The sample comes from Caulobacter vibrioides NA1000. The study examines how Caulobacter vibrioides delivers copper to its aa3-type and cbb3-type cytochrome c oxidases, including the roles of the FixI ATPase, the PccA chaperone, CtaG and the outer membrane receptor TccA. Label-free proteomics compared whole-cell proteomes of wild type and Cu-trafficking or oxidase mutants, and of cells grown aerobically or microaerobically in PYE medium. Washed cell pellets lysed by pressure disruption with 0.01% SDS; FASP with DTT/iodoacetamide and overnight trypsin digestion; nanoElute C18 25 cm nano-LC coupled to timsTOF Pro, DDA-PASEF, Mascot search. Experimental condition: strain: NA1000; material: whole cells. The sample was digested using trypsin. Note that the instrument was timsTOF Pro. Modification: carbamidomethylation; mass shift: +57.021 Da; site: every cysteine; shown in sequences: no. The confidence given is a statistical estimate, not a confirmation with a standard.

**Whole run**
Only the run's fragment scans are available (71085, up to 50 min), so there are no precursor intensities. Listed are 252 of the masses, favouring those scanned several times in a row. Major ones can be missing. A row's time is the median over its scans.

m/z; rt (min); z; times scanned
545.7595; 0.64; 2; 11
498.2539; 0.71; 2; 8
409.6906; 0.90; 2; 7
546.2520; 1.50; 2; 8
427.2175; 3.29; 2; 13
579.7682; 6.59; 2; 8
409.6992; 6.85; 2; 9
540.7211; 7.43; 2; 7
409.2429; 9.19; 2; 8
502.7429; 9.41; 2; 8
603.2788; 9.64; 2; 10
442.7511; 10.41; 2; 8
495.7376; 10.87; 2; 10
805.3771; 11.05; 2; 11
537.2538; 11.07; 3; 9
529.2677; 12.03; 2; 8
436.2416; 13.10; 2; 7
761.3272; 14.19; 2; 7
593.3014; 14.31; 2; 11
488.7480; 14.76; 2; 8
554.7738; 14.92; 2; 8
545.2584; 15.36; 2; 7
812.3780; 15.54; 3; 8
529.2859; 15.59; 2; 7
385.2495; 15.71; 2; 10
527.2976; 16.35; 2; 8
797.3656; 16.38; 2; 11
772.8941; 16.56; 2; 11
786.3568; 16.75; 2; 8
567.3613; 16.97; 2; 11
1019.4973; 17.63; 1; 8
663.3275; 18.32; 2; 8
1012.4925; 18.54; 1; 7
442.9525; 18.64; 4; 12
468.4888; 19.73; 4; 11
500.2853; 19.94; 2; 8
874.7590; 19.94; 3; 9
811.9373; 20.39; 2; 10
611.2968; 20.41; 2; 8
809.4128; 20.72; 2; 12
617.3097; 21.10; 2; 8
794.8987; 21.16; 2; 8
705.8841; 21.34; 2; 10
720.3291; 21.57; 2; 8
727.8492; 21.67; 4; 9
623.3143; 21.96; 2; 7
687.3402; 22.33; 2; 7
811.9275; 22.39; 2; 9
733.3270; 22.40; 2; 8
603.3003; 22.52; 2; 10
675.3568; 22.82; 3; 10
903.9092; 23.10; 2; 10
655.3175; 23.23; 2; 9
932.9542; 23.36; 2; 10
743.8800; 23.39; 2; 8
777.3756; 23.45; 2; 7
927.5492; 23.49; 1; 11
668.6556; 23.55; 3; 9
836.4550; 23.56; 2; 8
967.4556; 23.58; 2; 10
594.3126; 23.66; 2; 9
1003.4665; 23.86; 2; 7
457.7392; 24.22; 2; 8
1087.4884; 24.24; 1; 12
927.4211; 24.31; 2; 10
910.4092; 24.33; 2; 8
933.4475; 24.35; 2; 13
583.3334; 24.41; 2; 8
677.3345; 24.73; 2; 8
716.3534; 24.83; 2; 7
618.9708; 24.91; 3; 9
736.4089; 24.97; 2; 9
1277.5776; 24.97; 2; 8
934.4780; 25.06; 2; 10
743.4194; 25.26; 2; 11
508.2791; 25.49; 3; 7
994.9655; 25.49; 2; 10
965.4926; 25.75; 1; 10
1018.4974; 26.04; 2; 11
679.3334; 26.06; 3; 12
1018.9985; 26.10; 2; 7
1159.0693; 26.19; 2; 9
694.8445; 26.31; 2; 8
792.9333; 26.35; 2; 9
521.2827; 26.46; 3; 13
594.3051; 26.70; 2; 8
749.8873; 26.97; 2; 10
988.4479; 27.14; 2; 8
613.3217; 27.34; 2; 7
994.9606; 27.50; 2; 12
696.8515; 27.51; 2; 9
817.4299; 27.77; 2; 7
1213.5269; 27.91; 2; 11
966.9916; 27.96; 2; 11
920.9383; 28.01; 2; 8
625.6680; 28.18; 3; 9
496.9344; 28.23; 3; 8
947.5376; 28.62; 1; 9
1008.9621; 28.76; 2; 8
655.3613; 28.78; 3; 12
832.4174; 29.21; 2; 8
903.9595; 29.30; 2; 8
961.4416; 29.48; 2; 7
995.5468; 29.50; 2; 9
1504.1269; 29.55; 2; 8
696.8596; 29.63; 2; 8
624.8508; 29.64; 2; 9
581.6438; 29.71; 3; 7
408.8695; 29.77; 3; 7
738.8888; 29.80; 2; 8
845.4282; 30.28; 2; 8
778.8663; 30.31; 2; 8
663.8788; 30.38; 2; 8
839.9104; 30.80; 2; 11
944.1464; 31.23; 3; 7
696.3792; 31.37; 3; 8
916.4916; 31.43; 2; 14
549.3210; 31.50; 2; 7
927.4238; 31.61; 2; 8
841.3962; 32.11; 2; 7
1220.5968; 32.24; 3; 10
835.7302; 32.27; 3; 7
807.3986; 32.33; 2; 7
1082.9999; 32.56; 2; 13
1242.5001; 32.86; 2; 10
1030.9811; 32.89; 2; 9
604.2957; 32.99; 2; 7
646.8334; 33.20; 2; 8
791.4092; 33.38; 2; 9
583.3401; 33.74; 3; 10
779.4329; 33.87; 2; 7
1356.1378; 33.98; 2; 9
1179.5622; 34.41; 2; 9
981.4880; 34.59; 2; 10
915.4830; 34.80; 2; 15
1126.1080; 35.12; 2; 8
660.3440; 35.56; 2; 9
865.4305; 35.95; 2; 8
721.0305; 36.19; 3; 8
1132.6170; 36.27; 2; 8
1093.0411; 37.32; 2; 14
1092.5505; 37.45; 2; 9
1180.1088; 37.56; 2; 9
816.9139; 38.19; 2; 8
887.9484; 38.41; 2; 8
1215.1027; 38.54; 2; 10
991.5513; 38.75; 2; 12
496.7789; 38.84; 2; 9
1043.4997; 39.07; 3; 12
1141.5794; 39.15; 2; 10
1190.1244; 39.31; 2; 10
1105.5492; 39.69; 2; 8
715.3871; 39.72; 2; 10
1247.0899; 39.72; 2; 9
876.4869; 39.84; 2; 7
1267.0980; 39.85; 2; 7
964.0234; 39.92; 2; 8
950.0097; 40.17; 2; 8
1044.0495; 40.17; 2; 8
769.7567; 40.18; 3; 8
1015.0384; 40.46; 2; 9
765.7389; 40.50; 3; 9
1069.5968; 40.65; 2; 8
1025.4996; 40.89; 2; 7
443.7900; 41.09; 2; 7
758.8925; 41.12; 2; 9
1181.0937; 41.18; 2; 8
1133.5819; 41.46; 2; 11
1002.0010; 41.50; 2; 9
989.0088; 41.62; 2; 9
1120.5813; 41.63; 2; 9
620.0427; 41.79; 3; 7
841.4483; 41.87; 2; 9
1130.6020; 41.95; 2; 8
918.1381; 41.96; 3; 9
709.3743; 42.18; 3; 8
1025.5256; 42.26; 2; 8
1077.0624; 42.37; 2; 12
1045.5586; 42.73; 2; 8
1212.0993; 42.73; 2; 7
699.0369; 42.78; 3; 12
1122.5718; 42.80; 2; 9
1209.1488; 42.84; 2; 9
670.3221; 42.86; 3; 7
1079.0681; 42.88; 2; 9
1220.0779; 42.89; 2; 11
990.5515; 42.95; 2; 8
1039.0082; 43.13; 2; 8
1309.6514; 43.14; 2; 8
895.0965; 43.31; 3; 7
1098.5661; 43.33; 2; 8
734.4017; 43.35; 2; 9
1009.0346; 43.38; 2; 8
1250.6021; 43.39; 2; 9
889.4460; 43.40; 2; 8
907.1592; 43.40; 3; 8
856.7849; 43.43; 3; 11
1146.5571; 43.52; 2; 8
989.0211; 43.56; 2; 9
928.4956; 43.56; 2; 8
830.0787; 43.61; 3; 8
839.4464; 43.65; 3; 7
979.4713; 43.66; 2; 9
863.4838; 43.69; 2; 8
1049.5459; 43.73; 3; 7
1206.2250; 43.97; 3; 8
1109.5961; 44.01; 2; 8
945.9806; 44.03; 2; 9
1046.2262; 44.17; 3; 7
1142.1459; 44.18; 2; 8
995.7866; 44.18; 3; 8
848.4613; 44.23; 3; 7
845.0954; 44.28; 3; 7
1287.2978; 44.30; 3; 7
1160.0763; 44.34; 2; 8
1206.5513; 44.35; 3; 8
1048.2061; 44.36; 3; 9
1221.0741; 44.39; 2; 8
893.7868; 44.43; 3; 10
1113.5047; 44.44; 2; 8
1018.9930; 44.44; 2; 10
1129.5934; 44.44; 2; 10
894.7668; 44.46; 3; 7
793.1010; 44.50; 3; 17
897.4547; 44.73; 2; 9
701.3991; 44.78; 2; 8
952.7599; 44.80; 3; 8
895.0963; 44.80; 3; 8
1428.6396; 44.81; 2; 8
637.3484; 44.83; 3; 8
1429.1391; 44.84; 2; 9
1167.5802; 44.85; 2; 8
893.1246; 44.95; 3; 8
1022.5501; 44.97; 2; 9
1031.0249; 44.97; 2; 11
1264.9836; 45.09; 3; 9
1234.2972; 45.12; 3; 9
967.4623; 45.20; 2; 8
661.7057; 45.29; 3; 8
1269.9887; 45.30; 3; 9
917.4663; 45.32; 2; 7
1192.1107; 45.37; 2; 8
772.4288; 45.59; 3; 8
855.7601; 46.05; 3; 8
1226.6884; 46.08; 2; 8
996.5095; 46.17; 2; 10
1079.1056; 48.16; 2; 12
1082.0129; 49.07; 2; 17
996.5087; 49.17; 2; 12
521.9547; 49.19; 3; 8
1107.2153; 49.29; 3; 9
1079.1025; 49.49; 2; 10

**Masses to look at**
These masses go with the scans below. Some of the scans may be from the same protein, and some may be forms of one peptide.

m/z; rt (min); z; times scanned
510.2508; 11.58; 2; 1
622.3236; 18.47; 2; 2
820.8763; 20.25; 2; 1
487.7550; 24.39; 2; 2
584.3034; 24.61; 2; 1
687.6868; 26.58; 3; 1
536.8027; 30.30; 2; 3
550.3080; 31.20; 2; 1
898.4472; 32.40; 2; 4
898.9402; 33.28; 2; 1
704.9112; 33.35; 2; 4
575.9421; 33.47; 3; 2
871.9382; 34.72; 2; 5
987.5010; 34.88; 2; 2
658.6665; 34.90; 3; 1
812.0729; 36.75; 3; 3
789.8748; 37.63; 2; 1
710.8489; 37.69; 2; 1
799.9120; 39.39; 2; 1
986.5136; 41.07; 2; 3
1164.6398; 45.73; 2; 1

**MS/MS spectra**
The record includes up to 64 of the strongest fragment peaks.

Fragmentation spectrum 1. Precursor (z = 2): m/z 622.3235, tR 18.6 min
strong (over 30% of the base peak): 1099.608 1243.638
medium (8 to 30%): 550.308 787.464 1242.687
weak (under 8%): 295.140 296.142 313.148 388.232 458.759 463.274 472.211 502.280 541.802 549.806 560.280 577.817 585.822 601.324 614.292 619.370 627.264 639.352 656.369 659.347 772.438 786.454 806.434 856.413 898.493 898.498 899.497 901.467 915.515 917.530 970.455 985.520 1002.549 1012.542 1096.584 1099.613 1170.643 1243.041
Fragment annotation: 388.232 y3, 560.280 y5, 659.347 y6, 772.438 y7, 901.467 y8, 472.211 b4, 856.413 b8, 970.455 b9, 1243.638 precursor
Suggested sequence: ARDEIVGN(+0.98)NVR (prob. 75%)
Protein: Protein RecA (recA, B8H3I7), if the peptide is right

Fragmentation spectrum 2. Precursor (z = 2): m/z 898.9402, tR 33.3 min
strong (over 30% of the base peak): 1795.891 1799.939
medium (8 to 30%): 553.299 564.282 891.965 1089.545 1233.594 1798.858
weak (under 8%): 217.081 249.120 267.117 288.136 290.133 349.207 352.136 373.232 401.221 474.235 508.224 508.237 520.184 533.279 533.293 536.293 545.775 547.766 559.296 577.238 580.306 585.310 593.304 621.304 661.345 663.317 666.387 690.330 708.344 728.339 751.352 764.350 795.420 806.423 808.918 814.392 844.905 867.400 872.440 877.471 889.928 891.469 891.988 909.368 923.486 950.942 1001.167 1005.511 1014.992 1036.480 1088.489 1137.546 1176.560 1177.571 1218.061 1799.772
Fragment annotation: -
Suggested sequence: unknown

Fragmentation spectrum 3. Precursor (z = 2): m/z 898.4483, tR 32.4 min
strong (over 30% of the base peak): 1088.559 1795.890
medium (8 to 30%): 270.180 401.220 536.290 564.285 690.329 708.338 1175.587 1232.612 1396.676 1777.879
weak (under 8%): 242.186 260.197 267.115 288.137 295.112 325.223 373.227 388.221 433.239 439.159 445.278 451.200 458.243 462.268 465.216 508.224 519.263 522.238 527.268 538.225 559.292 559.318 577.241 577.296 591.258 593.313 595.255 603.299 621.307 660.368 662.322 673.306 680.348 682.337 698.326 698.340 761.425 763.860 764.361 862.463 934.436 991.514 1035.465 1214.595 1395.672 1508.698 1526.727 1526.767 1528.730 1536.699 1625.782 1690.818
Fragment annotation: 260.197 y2, 445.278 y4, 559.318 y6, 660.368 y7, 862.463 y9, 991.514 y10, 1088.559 y11, 1175.587 y12, 1232.612 y13, 1395.672 y14, 698.340 y14²⁺, 1526.727 y15, 763.860 y15²⁺, 1625.782 y16, 270.180 b3, 401.220 b4, 564.285 b5, 621.307 b6, 708.338 b7, 934.436 b9, 1536.699 b16, 1214.595 y13-H2O, 1508.698 y15-H2O, 603.299 b6-H2O, 690.329 b7-H2O, 242.186 a3, 373.227 a4, 536.290 a5, 593.313 a6, 680.348 a7, 1795.890 precursor, 267.115 MY-CO internal, 288.137 GVM internal, 295.112 MY internal, 451.200 GVMY internal, 764.361 y15²⁺ M+1
Suggested sequence: IGVMYGSPETTTGGNALK (prob. 99%)
Protein: Protein RecA (recA, B8H3I7)

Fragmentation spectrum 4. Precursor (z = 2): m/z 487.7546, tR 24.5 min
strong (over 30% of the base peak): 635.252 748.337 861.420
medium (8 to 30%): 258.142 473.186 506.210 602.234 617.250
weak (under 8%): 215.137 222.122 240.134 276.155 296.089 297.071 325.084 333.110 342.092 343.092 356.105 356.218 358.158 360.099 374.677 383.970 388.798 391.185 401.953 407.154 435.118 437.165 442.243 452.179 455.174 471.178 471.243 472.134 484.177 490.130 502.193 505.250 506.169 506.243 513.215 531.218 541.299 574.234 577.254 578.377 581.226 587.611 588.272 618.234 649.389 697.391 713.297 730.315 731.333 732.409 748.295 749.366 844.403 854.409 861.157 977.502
Fragment annotation: 276.155 y2, 391.185 y3, 506.210 y4, 635.252 y5, 748.337 y6, 861.420 y7, 258.142 y2-H2O, 356.218 LIE internal, 471.243 LIED internal, 473.186 IEDD internal
Suggested sequence: ILIEDDEK (prob. 99%)
Protein: Two-component response regulator protein (CCNA_01845, A0A0H3C8Y0)

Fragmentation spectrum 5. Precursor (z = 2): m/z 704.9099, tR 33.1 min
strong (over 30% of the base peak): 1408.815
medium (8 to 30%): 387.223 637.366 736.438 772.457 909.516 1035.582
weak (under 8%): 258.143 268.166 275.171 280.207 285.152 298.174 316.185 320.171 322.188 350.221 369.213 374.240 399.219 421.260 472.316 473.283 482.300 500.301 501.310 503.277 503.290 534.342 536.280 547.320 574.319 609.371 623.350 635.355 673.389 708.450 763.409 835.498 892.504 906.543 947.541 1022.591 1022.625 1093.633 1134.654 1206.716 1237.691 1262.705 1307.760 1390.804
Fragment annotation: 275.171 y2, 374.240 y3, 503.277 y4, 574.319 y5, 673.389 y6, 772.457 y7, 909.516 y8, 1022.591 y9, 1093.633 y10, 547.320 y10²⁺, 1206.716 y11, 1307.760 y12, 316.185 b3, 387.223 b4, 500.301 b5, 637.366 b6, 736.438 b7, 835.498 b8, 906.543 b9, 1035.582 b10, 1134.654 b11, 1262.705 b12, 258.143 y2-NH3, 503.290 y9-NH3²⁺, 298.174 b3-H2O, 369.213 b4-H2O, 482.300 b5-H2O, 623.350 b12-NH3²⁺, 472.316 a5, 609.371 a6, 1408.815 precursor, 322.188 ALH internal, 350.221 LHV internal
Suggested sequence: TTLALHVVAEVQK (prob. 99%)
Protein: Protein RecA (recA, B8H3I7)

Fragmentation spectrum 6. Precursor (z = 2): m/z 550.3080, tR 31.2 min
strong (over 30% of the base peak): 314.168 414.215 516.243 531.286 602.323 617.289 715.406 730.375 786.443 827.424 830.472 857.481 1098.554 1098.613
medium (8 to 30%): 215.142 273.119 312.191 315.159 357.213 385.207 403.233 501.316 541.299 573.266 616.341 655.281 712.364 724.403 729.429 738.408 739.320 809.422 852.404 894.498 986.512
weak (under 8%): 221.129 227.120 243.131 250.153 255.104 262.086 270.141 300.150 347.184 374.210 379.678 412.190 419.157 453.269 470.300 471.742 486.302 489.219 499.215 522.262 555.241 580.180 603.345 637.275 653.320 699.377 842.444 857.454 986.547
Fragment annotation: 403.233 y3, 531.286 y4, 602.323 y5, 715.406 y6, 786.443 y7, 857.481 y8, 986.512 y9, 243.131 b2, 314.168 b3, 385.207 b4, 273.119 y2-NH3, 357.213 a4, 541.299 precursor-H2O²⁺
Suggested sequence: LEAALAQIDR (prob. 99%)
Protein: Protein RecA (recA, B8H3I7)

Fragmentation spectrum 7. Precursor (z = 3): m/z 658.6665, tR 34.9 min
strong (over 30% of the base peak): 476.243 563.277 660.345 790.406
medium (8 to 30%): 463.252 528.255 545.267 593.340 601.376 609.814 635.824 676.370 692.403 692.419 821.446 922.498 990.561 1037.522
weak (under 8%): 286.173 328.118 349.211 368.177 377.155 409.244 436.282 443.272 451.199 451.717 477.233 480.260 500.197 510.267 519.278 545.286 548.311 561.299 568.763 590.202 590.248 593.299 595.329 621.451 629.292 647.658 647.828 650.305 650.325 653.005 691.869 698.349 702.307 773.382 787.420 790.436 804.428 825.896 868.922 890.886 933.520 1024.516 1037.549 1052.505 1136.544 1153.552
Fragment annotation: 476.243 y4, 563.277 y5, 676.370 y6, 790.406 y7, 1052.505 y9, 1153.552 y10, 480.260 b4, 593.340 b5, 692.403 b6, 821.446 b7, 922.498 b8, 1037.522 b9, 545.267 y5-H2O, 773.382 y7-NH3, 1136.544 y10-NH3, 568.763 y10-NH3²⁺, 804.428 b7-NH3, 510.267 b9-H2O²⁺, 653.005 precursor-NH3³⁺
Suggested sequence: IHQTLVETDFNISETAR (prob. 99%)
Protein: Two-component response regulator protein (CCNA_01845, A0A0H3C8Y0)

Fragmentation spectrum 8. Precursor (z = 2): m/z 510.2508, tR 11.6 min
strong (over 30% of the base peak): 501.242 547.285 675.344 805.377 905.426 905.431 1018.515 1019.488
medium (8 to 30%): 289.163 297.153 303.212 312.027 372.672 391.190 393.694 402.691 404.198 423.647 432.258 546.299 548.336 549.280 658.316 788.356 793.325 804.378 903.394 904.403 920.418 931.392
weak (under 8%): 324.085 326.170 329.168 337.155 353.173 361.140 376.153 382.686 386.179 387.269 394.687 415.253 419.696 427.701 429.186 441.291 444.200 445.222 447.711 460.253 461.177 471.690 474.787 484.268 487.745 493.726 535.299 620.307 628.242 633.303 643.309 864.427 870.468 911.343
Fragment annotation: 303.212 y2, 432.258 y3, 547.285 y4, 675.344 y5, 920.418 y7, 658.316 y5-NH3, 329.168 y5-H2O²⁺, 394.687 y6-H2O²⁺, 903.394 y7-NH3, 501.242 precursor-H2O²⁺, 904.403 y7-NH3 M+1
Suggested sequence: VNMQDEKR (prob. 99%)
Protein: TonB-dependent receptor (CCNA_02923, A0A0H3CDG0)

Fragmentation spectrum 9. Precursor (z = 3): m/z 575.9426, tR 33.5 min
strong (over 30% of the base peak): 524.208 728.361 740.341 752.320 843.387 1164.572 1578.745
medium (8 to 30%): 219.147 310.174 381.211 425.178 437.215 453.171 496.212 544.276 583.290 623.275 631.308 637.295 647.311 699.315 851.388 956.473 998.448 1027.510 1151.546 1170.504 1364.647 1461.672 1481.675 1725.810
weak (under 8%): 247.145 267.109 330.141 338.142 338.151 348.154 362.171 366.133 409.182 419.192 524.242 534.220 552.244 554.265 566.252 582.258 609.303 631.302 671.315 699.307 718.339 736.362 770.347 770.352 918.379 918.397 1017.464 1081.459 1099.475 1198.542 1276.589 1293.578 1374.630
Fragment annotation: 310.174 y2, 381.211 y3, 544.276 y4, 631.308 y5, 728.361 y6, 843.387 y7, 956.473 y8, 1027.510 y9, 1164.572 y10, 647.311 y11²⁺, 1364.647 y12, 740.341 y13²⁺, 1578.745 y14, 247.145 b2, 362.171 b3, 699.307 b6, 770.347 b7, 998.448 b9, 1276.589 y11-NH3, 1461.672 y13-H2O, 219.147 a2, 671.315 a6, 1725.810 precursor, 267.109 EH internal, 348.154 PSY internal, 409.182 AEHA internal, 419.192 PSYA internal, 437.215 HALD internal, 453.171 DAEH internal, 582.258 PSYAY internal
Suggested sequence: FVDAEHALDPSYAYK (prob. 99%)
Protein: Protein RecA (recA, B8H3I7)

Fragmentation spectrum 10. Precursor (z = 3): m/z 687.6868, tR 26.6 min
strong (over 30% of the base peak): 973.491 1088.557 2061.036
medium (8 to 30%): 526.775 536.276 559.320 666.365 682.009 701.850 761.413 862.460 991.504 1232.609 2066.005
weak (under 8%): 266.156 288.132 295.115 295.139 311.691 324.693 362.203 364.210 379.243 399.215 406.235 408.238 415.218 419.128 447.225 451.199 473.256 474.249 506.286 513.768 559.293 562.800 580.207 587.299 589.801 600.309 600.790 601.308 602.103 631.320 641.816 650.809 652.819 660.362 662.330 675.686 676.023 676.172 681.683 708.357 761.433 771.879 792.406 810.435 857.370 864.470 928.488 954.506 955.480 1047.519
Relative to scan 3, the neutral mass is about 265.16 Da heavier. The peaks in common include scan 3's y6, y7, y9, y10, y11 and y13. Moved by the same mass: scan 3's b4 to 666.365 (b6 here), b7 to 973.491 (b9 here).
Fragment annotation: 559.320 y6, 660.362 y7, 761.413 y8, 862.460 y9, 991.504 y10, 1088.557 y11, 1232.609 y13, 379.243 b3, 666.365 b6, 415.218 b7²⁺, 973.491 b9, 650.809 b12²⁺, 536.276 y11-NH3²⁺, 955.480 b9-H2O, 526.775 b10-H2O²⁺, 641.816 b12-H2O²⁺, 681.683 precursor-H2O³⁺, 682.009 precursor-NH3³⁺, 2061.036 precursor, 451.199 GVMY internal
Suggested sequence: HKIGVMYGSPETTTGGNALK (prob. 90%)
Protein: Protein RecA (recA, B8H3I7)

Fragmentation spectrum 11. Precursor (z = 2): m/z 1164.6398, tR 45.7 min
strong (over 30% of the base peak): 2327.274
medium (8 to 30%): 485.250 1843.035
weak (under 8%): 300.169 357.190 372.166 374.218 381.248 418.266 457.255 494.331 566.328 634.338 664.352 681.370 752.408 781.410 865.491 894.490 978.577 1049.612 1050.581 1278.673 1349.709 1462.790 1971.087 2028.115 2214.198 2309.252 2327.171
Fragment annotation: -
Suggested sequence: none found

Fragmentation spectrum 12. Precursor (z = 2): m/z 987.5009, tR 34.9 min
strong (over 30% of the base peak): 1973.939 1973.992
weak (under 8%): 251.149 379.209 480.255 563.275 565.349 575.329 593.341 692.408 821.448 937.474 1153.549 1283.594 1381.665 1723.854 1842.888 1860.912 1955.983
The same neutral mass as scan 7, in a different charge state and at about the same time. Recurring here: that scan's b4, b5, b6, b7, y5 and y10.
Fragment annotation: 563.275 y5, 937.474 y8, 1153.549 y10, 1381.665 y12, 1723.854 y15, 1860.912 y16, 251.149 b2, 379.209 b3, 480.255 b4, 593.341 b5, 692.408 b6, 821.448 b7, 1842.888 y16-H2O, 575.329 b5-H2O, 565.349 a5, 1973.992 precursor
Suggested sequence: IHQTLVETDFNISETAR (prob. 99%)
Protein: Two-component response regulator protein (CCNA_01845, A0A0H3C8Y0)

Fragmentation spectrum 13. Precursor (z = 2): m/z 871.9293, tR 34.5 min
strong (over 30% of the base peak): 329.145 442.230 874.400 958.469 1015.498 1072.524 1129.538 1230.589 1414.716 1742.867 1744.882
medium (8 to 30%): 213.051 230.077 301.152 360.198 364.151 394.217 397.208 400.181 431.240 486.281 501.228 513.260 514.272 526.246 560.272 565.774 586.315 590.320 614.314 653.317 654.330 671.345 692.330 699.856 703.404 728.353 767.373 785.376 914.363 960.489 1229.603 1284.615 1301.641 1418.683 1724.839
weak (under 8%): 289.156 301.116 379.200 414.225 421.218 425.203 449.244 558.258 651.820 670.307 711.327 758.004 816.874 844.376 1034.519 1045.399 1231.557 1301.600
Fragment annotation: 360.198 y3, 431.240 y4, 560.272 y5, 958.469 y9, 1015.498 y10, 1072.524 y11, 1129.538 y12, 1230.589 y13, 1301.641 y14, 1414.716 y15, 230.077 b2, 329.145 b3, 442.230 b4, 513.260 b5, 614.314 b6, 671.345 b7, 728.353 b8, 785.376 b9, 1284.615 y14-NH3, 213.051 b2-NH3, 425.203 b4-NH3, 653.317 b7-H2O, 711.327 b8-NH3, 767.373 b9-H2O, 1034.519 b12-H2O, 301.152 a3, 586.315 a6
Suggested sequence: DNVIATGGGPGLMEAANR (prob. 99%)
Protein: Cytokinin riboside 5'-monophosphate phosphoribohydrolase (CCNA_00853, A0A0H3C6P1)

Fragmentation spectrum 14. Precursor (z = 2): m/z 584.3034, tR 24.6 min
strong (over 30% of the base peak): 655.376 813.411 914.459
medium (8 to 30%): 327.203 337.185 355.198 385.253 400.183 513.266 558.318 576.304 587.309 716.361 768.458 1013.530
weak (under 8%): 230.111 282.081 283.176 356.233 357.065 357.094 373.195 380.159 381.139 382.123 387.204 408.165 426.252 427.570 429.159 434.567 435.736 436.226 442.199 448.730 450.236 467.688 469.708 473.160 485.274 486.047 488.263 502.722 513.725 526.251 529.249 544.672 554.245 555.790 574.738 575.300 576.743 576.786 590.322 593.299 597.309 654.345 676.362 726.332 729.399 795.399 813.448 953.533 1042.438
Fragment annotation: 385.253 y3, 587.309 y5, 716.361 y6, 813.411 y7, 914.459 y8, 1013.530 y9, 555.790 y10²⁺, 355.198 b4, 795.399 y7-H2O, 448.730 y8-H2O²⁺, 337.185 b4-H2O, 327.203 a4, 575.300 precursor-H2O²⁺, 429.159 PESD internal
Suggested sequence: GPVTPESDPIR (prob. 99%)
Protein: Urea carboxylase-associated protein 2 (CCNA_01903, A0A0H3C8G8)
Apparently also in the isolation window: VDGQLPPGVTGK, 2+, precursor 584.32. Ions: 400.183 b4, 513.266 b5, 655.376 y7, 768.458 y8

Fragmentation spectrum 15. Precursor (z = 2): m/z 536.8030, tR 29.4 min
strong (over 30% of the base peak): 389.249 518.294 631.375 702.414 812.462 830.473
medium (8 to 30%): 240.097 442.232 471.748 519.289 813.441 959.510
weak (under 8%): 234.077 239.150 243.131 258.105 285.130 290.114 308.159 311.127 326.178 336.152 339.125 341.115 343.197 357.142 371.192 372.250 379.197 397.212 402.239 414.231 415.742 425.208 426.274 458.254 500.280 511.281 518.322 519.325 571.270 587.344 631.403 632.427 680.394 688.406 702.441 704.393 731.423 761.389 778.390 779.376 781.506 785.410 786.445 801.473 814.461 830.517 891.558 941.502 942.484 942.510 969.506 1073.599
Fragment annotation: 389.249 y3, 518.294 y4, 631.375 y5, 702.414 y6, 830.473 y7, 415.742 y7²⁺, 959.510 y8, 243.131 b2, 371.192 b3, 442.232 b4, 785.410 b7, 500.280 y4-H2O, 812.462 y7-H2O, 813.441 y7-NH3, 941.502 y8-H2O, 942.484 y8-NH3, 471.748 y8-NH3²⁺, 425.208 b4-NH3, 343.197 a3
Suggested sequence: LEQALETLR (prob. 99%)
Protein: Two-component response regulator protein (CCNA_01845, A0A0H3C8Y0)

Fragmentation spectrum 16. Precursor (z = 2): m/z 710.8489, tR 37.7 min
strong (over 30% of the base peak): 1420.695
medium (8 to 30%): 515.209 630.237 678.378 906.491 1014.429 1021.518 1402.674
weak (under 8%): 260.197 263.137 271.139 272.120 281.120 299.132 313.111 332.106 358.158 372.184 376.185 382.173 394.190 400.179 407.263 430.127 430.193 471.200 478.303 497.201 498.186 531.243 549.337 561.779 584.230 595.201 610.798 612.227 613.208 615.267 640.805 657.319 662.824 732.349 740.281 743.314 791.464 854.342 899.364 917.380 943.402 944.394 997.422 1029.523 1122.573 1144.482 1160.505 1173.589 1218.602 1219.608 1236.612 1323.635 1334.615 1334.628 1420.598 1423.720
Fragment annotation: 260.197 y2, 407.263 y3, 478.303 y4, 549.337 y5, 678.378 y6, 791.464 y7, 906.491 y8, 1021.518 y9, 1122.573 y10, 561.779 y10²⁺, 1236.612 y11, 1323.635 y12, 299.132 b3, 400.179 b4, 515.209 b5, 630.237 b6, 743.314 b7, 943.402 b9, 1014.429 b10, 1218.602 y11-H2O, 1219.608 y11-NH3, 281.120 b3-H2O, 382.173 b4-H2O, 497.201 b5-H2O, 498.186 b5-NH3, 612.227 b6-H2O, 613.208 b6-NH3, 854.342 b8-H2O, 997.422 b10-NH3, 1144.482 b11-NH3, 271.139 a3, 372.184 a4, 1420.695 precursor, 332.106 TDD internal, 358.158 DIE internal
Suggested sequence: PSNTDDIEAAFLK (prob. 99%)
Protein: Two-component response regulator protein (CCNA_01845, A0A0H3C8Y0)

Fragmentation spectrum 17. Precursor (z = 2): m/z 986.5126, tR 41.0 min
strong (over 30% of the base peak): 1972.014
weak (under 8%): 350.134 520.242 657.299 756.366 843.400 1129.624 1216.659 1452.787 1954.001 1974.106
Fragment annotation: 1129.624 y10, 1216.659 y11, 1452.787 y13, 350.134 b3, 520.242 b5, 657.299 b6, 756.366 b7, 843.400 b8, 1972.014 precursor
Suggested sequence: GYEVAHVSGLEQALETLR (prob. 90%)
Protein: Two-component response regulator protein (CCNA_01845, A0A0H3C8Y0)

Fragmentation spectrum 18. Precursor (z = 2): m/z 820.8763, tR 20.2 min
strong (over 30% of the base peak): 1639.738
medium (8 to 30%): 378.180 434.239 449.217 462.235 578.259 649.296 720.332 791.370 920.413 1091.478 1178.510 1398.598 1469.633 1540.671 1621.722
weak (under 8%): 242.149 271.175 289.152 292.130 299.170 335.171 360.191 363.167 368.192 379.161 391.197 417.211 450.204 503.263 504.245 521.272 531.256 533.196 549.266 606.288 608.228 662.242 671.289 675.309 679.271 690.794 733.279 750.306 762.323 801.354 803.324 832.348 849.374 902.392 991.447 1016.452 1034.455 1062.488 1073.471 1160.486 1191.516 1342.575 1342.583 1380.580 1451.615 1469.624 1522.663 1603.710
Fragment annotation: -
Suggested sequence: no peptide assigned
Seems to contain ions of: VAAGYSGNEAAAEACAK, 2+, precursor 820.37. Ions: 242.149 b3, 299.170 b4, 378.180 y3, 449.217 y4, 462.235 b5, 549.266 b6, 578.259 y5, 606.288 b7, 649.296 y6, 720.332 b8, 791.370 y8, 849.374 b9, 920.413 b10, 991.447 b11, 1034.455 y10, 1062.488 b12, 1091.478 y11, 1178.510 y12, 1398.598 y14, 1469.633 y15, 1540.671 y16

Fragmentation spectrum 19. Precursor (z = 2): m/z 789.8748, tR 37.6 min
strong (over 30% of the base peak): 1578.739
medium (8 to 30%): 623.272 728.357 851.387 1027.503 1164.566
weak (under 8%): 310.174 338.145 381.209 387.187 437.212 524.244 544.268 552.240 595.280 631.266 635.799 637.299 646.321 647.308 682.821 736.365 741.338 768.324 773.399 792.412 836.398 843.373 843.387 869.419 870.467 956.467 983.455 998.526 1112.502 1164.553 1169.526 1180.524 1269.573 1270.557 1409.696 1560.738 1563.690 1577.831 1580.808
Against scan 9, the neutral mass is about 147.07 Da lighter. Shared peaks include that scan's y3, y4, y6, y7, y8, y9, y10 and y11²⁺. Shifted by that mass: that scan's b6 to 552.240 (b5 here), b7 to 623.272 (b6 here), b9 to 851.387 (b8 here).
Fragment annotation: 310.174 y2, 381.209 y3, 544.268 y4, 728.357 y6, 843.387 y7, 956.467 y8, 1027.503 y9, 1164.566 y10, 647.308 y11²⁺, 682.821 y12²⁺, 552.240 b5, 623.272 b6, 736.365 b7, 851.387 b8, 1269.573 b12, 1180.524 b11-H2O, 524.244 a5, 595.280 a6, 1578.739 precursor, 338.145 AEH internal, 437.212 HALD internal
Suggested sequence: VDAEHALDPSYAYK (prob. 99%)
Protein: Protein RecA (recA, B8H3I7)

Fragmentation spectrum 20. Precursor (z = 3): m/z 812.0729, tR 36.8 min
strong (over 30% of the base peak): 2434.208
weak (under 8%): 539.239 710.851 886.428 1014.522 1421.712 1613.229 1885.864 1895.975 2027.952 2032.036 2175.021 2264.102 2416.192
Fragment annotation: 710.851 y13²⁺, 1895.975 y17, 2264.102 y20, 539.239 b5, 886.428 b8, 1014.522 b9, 1885.864 b17, 2027.952 b19, 2175.021 b20, 2434.208 precursor
Suggested sequence: LGACHYLAKPSNTDDIEAAFLK (prob. 90%)
Protein: Two-component response regulator protein (CCNA_01845, A0A0H3C8Y0)

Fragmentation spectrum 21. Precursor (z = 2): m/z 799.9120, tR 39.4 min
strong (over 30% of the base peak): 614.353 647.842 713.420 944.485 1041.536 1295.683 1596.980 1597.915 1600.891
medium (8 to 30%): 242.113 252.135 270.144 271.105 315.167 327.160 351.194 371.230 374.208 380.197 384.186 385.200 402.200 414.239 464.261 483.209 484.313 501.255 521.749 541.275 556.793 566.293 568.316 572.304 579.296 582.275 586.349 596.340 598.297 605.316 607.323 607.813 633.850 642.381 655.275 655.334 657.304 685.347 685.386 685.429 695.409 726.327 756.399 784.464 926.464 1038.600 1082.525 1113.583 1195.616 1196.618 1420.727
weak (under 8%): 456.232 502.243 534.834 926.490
Fragment annotation: -
Suggested sequence: not identified

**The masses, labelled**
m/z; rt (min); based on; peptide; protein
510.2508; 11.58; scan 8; VNMQDEKR; TonB-dependent receptor (A0A0H3CDG0)
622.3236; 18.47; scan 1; ARDEIVGN(+0.98)NVR (uncertain); recA, if the peptide is right
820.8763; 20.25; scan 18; unknown; -
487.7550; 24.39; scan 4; ILIEDDEK; Two-component response regulator protein (A0A0H3C8Y0)
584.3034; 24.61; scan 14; GPVTPESDPIR; Urea carboxylase-associated protein 2 (A0A0H3C8G8)
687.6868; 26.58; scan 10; HKIGVMYGSPETTTGGNALK; recA
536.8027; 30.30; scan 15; LEQALETLR; Two-component response regulator protein (A0A0H3C8Y0)
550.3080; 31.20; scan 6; LEAALAQIDR; recA
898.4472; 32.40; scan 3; IGVMYGSPETTTGGNALK; recA
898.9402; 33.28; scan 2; unknown; -
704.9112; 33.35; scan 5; TTLALHVVAEVQK; recA
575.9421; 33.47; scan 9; FVDAEHALDPSYAYK; recA
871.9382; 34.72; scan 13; DNVIATGGGPGLMEAANR; Cytokinin riboside 5'-monophosphate phosphoribohydrolase (A0A0H3C6P1)
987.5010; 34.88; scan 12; IHQTLVETDFNISETAR; Two-component response regulator protein (A0A0H3C8Y0)
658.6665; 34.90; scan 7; IHQTLVETDFNISETAR; Two-component response regulator protein (A0A0H3C8Y0)
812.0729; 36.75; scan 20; LGACHYLAKPSNTDDIEAAFLK; Two-component response regulator protein (A0A0H3C8Y0)
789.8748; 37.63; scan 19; VDAEHALDPSYAYK; recA
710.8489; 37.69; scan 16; PSNTDDIEAAFLK; Two-component response regulator protein (A0A0H3C8Y0)
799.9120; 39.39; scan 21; unknown; -
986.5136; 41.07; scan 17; GYEVAHVSGLEQALETLR; Two-component response regulator protein (A0A0H3C8Y0)
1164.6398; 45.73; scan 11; unknown; -

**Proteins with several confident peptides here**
- Scans 3, 5, 6, 9, 10 and 19: 6 peptides of Protein RecA (recA, B8H3I7). These scans cover residues 21-30, 84-96, 103-117 and 208-227 of its 356 residues. Scan 1 may belong here too.
- Scans 4, 7, 12, 15, 16, 17 and 20: 6 peptides of Two-component response regulator protein (CCNA_01845, A0A0H3C8Y0). These scans cover residues 8-15, 28-45, 97-118 and 142-158 of its 177 residues.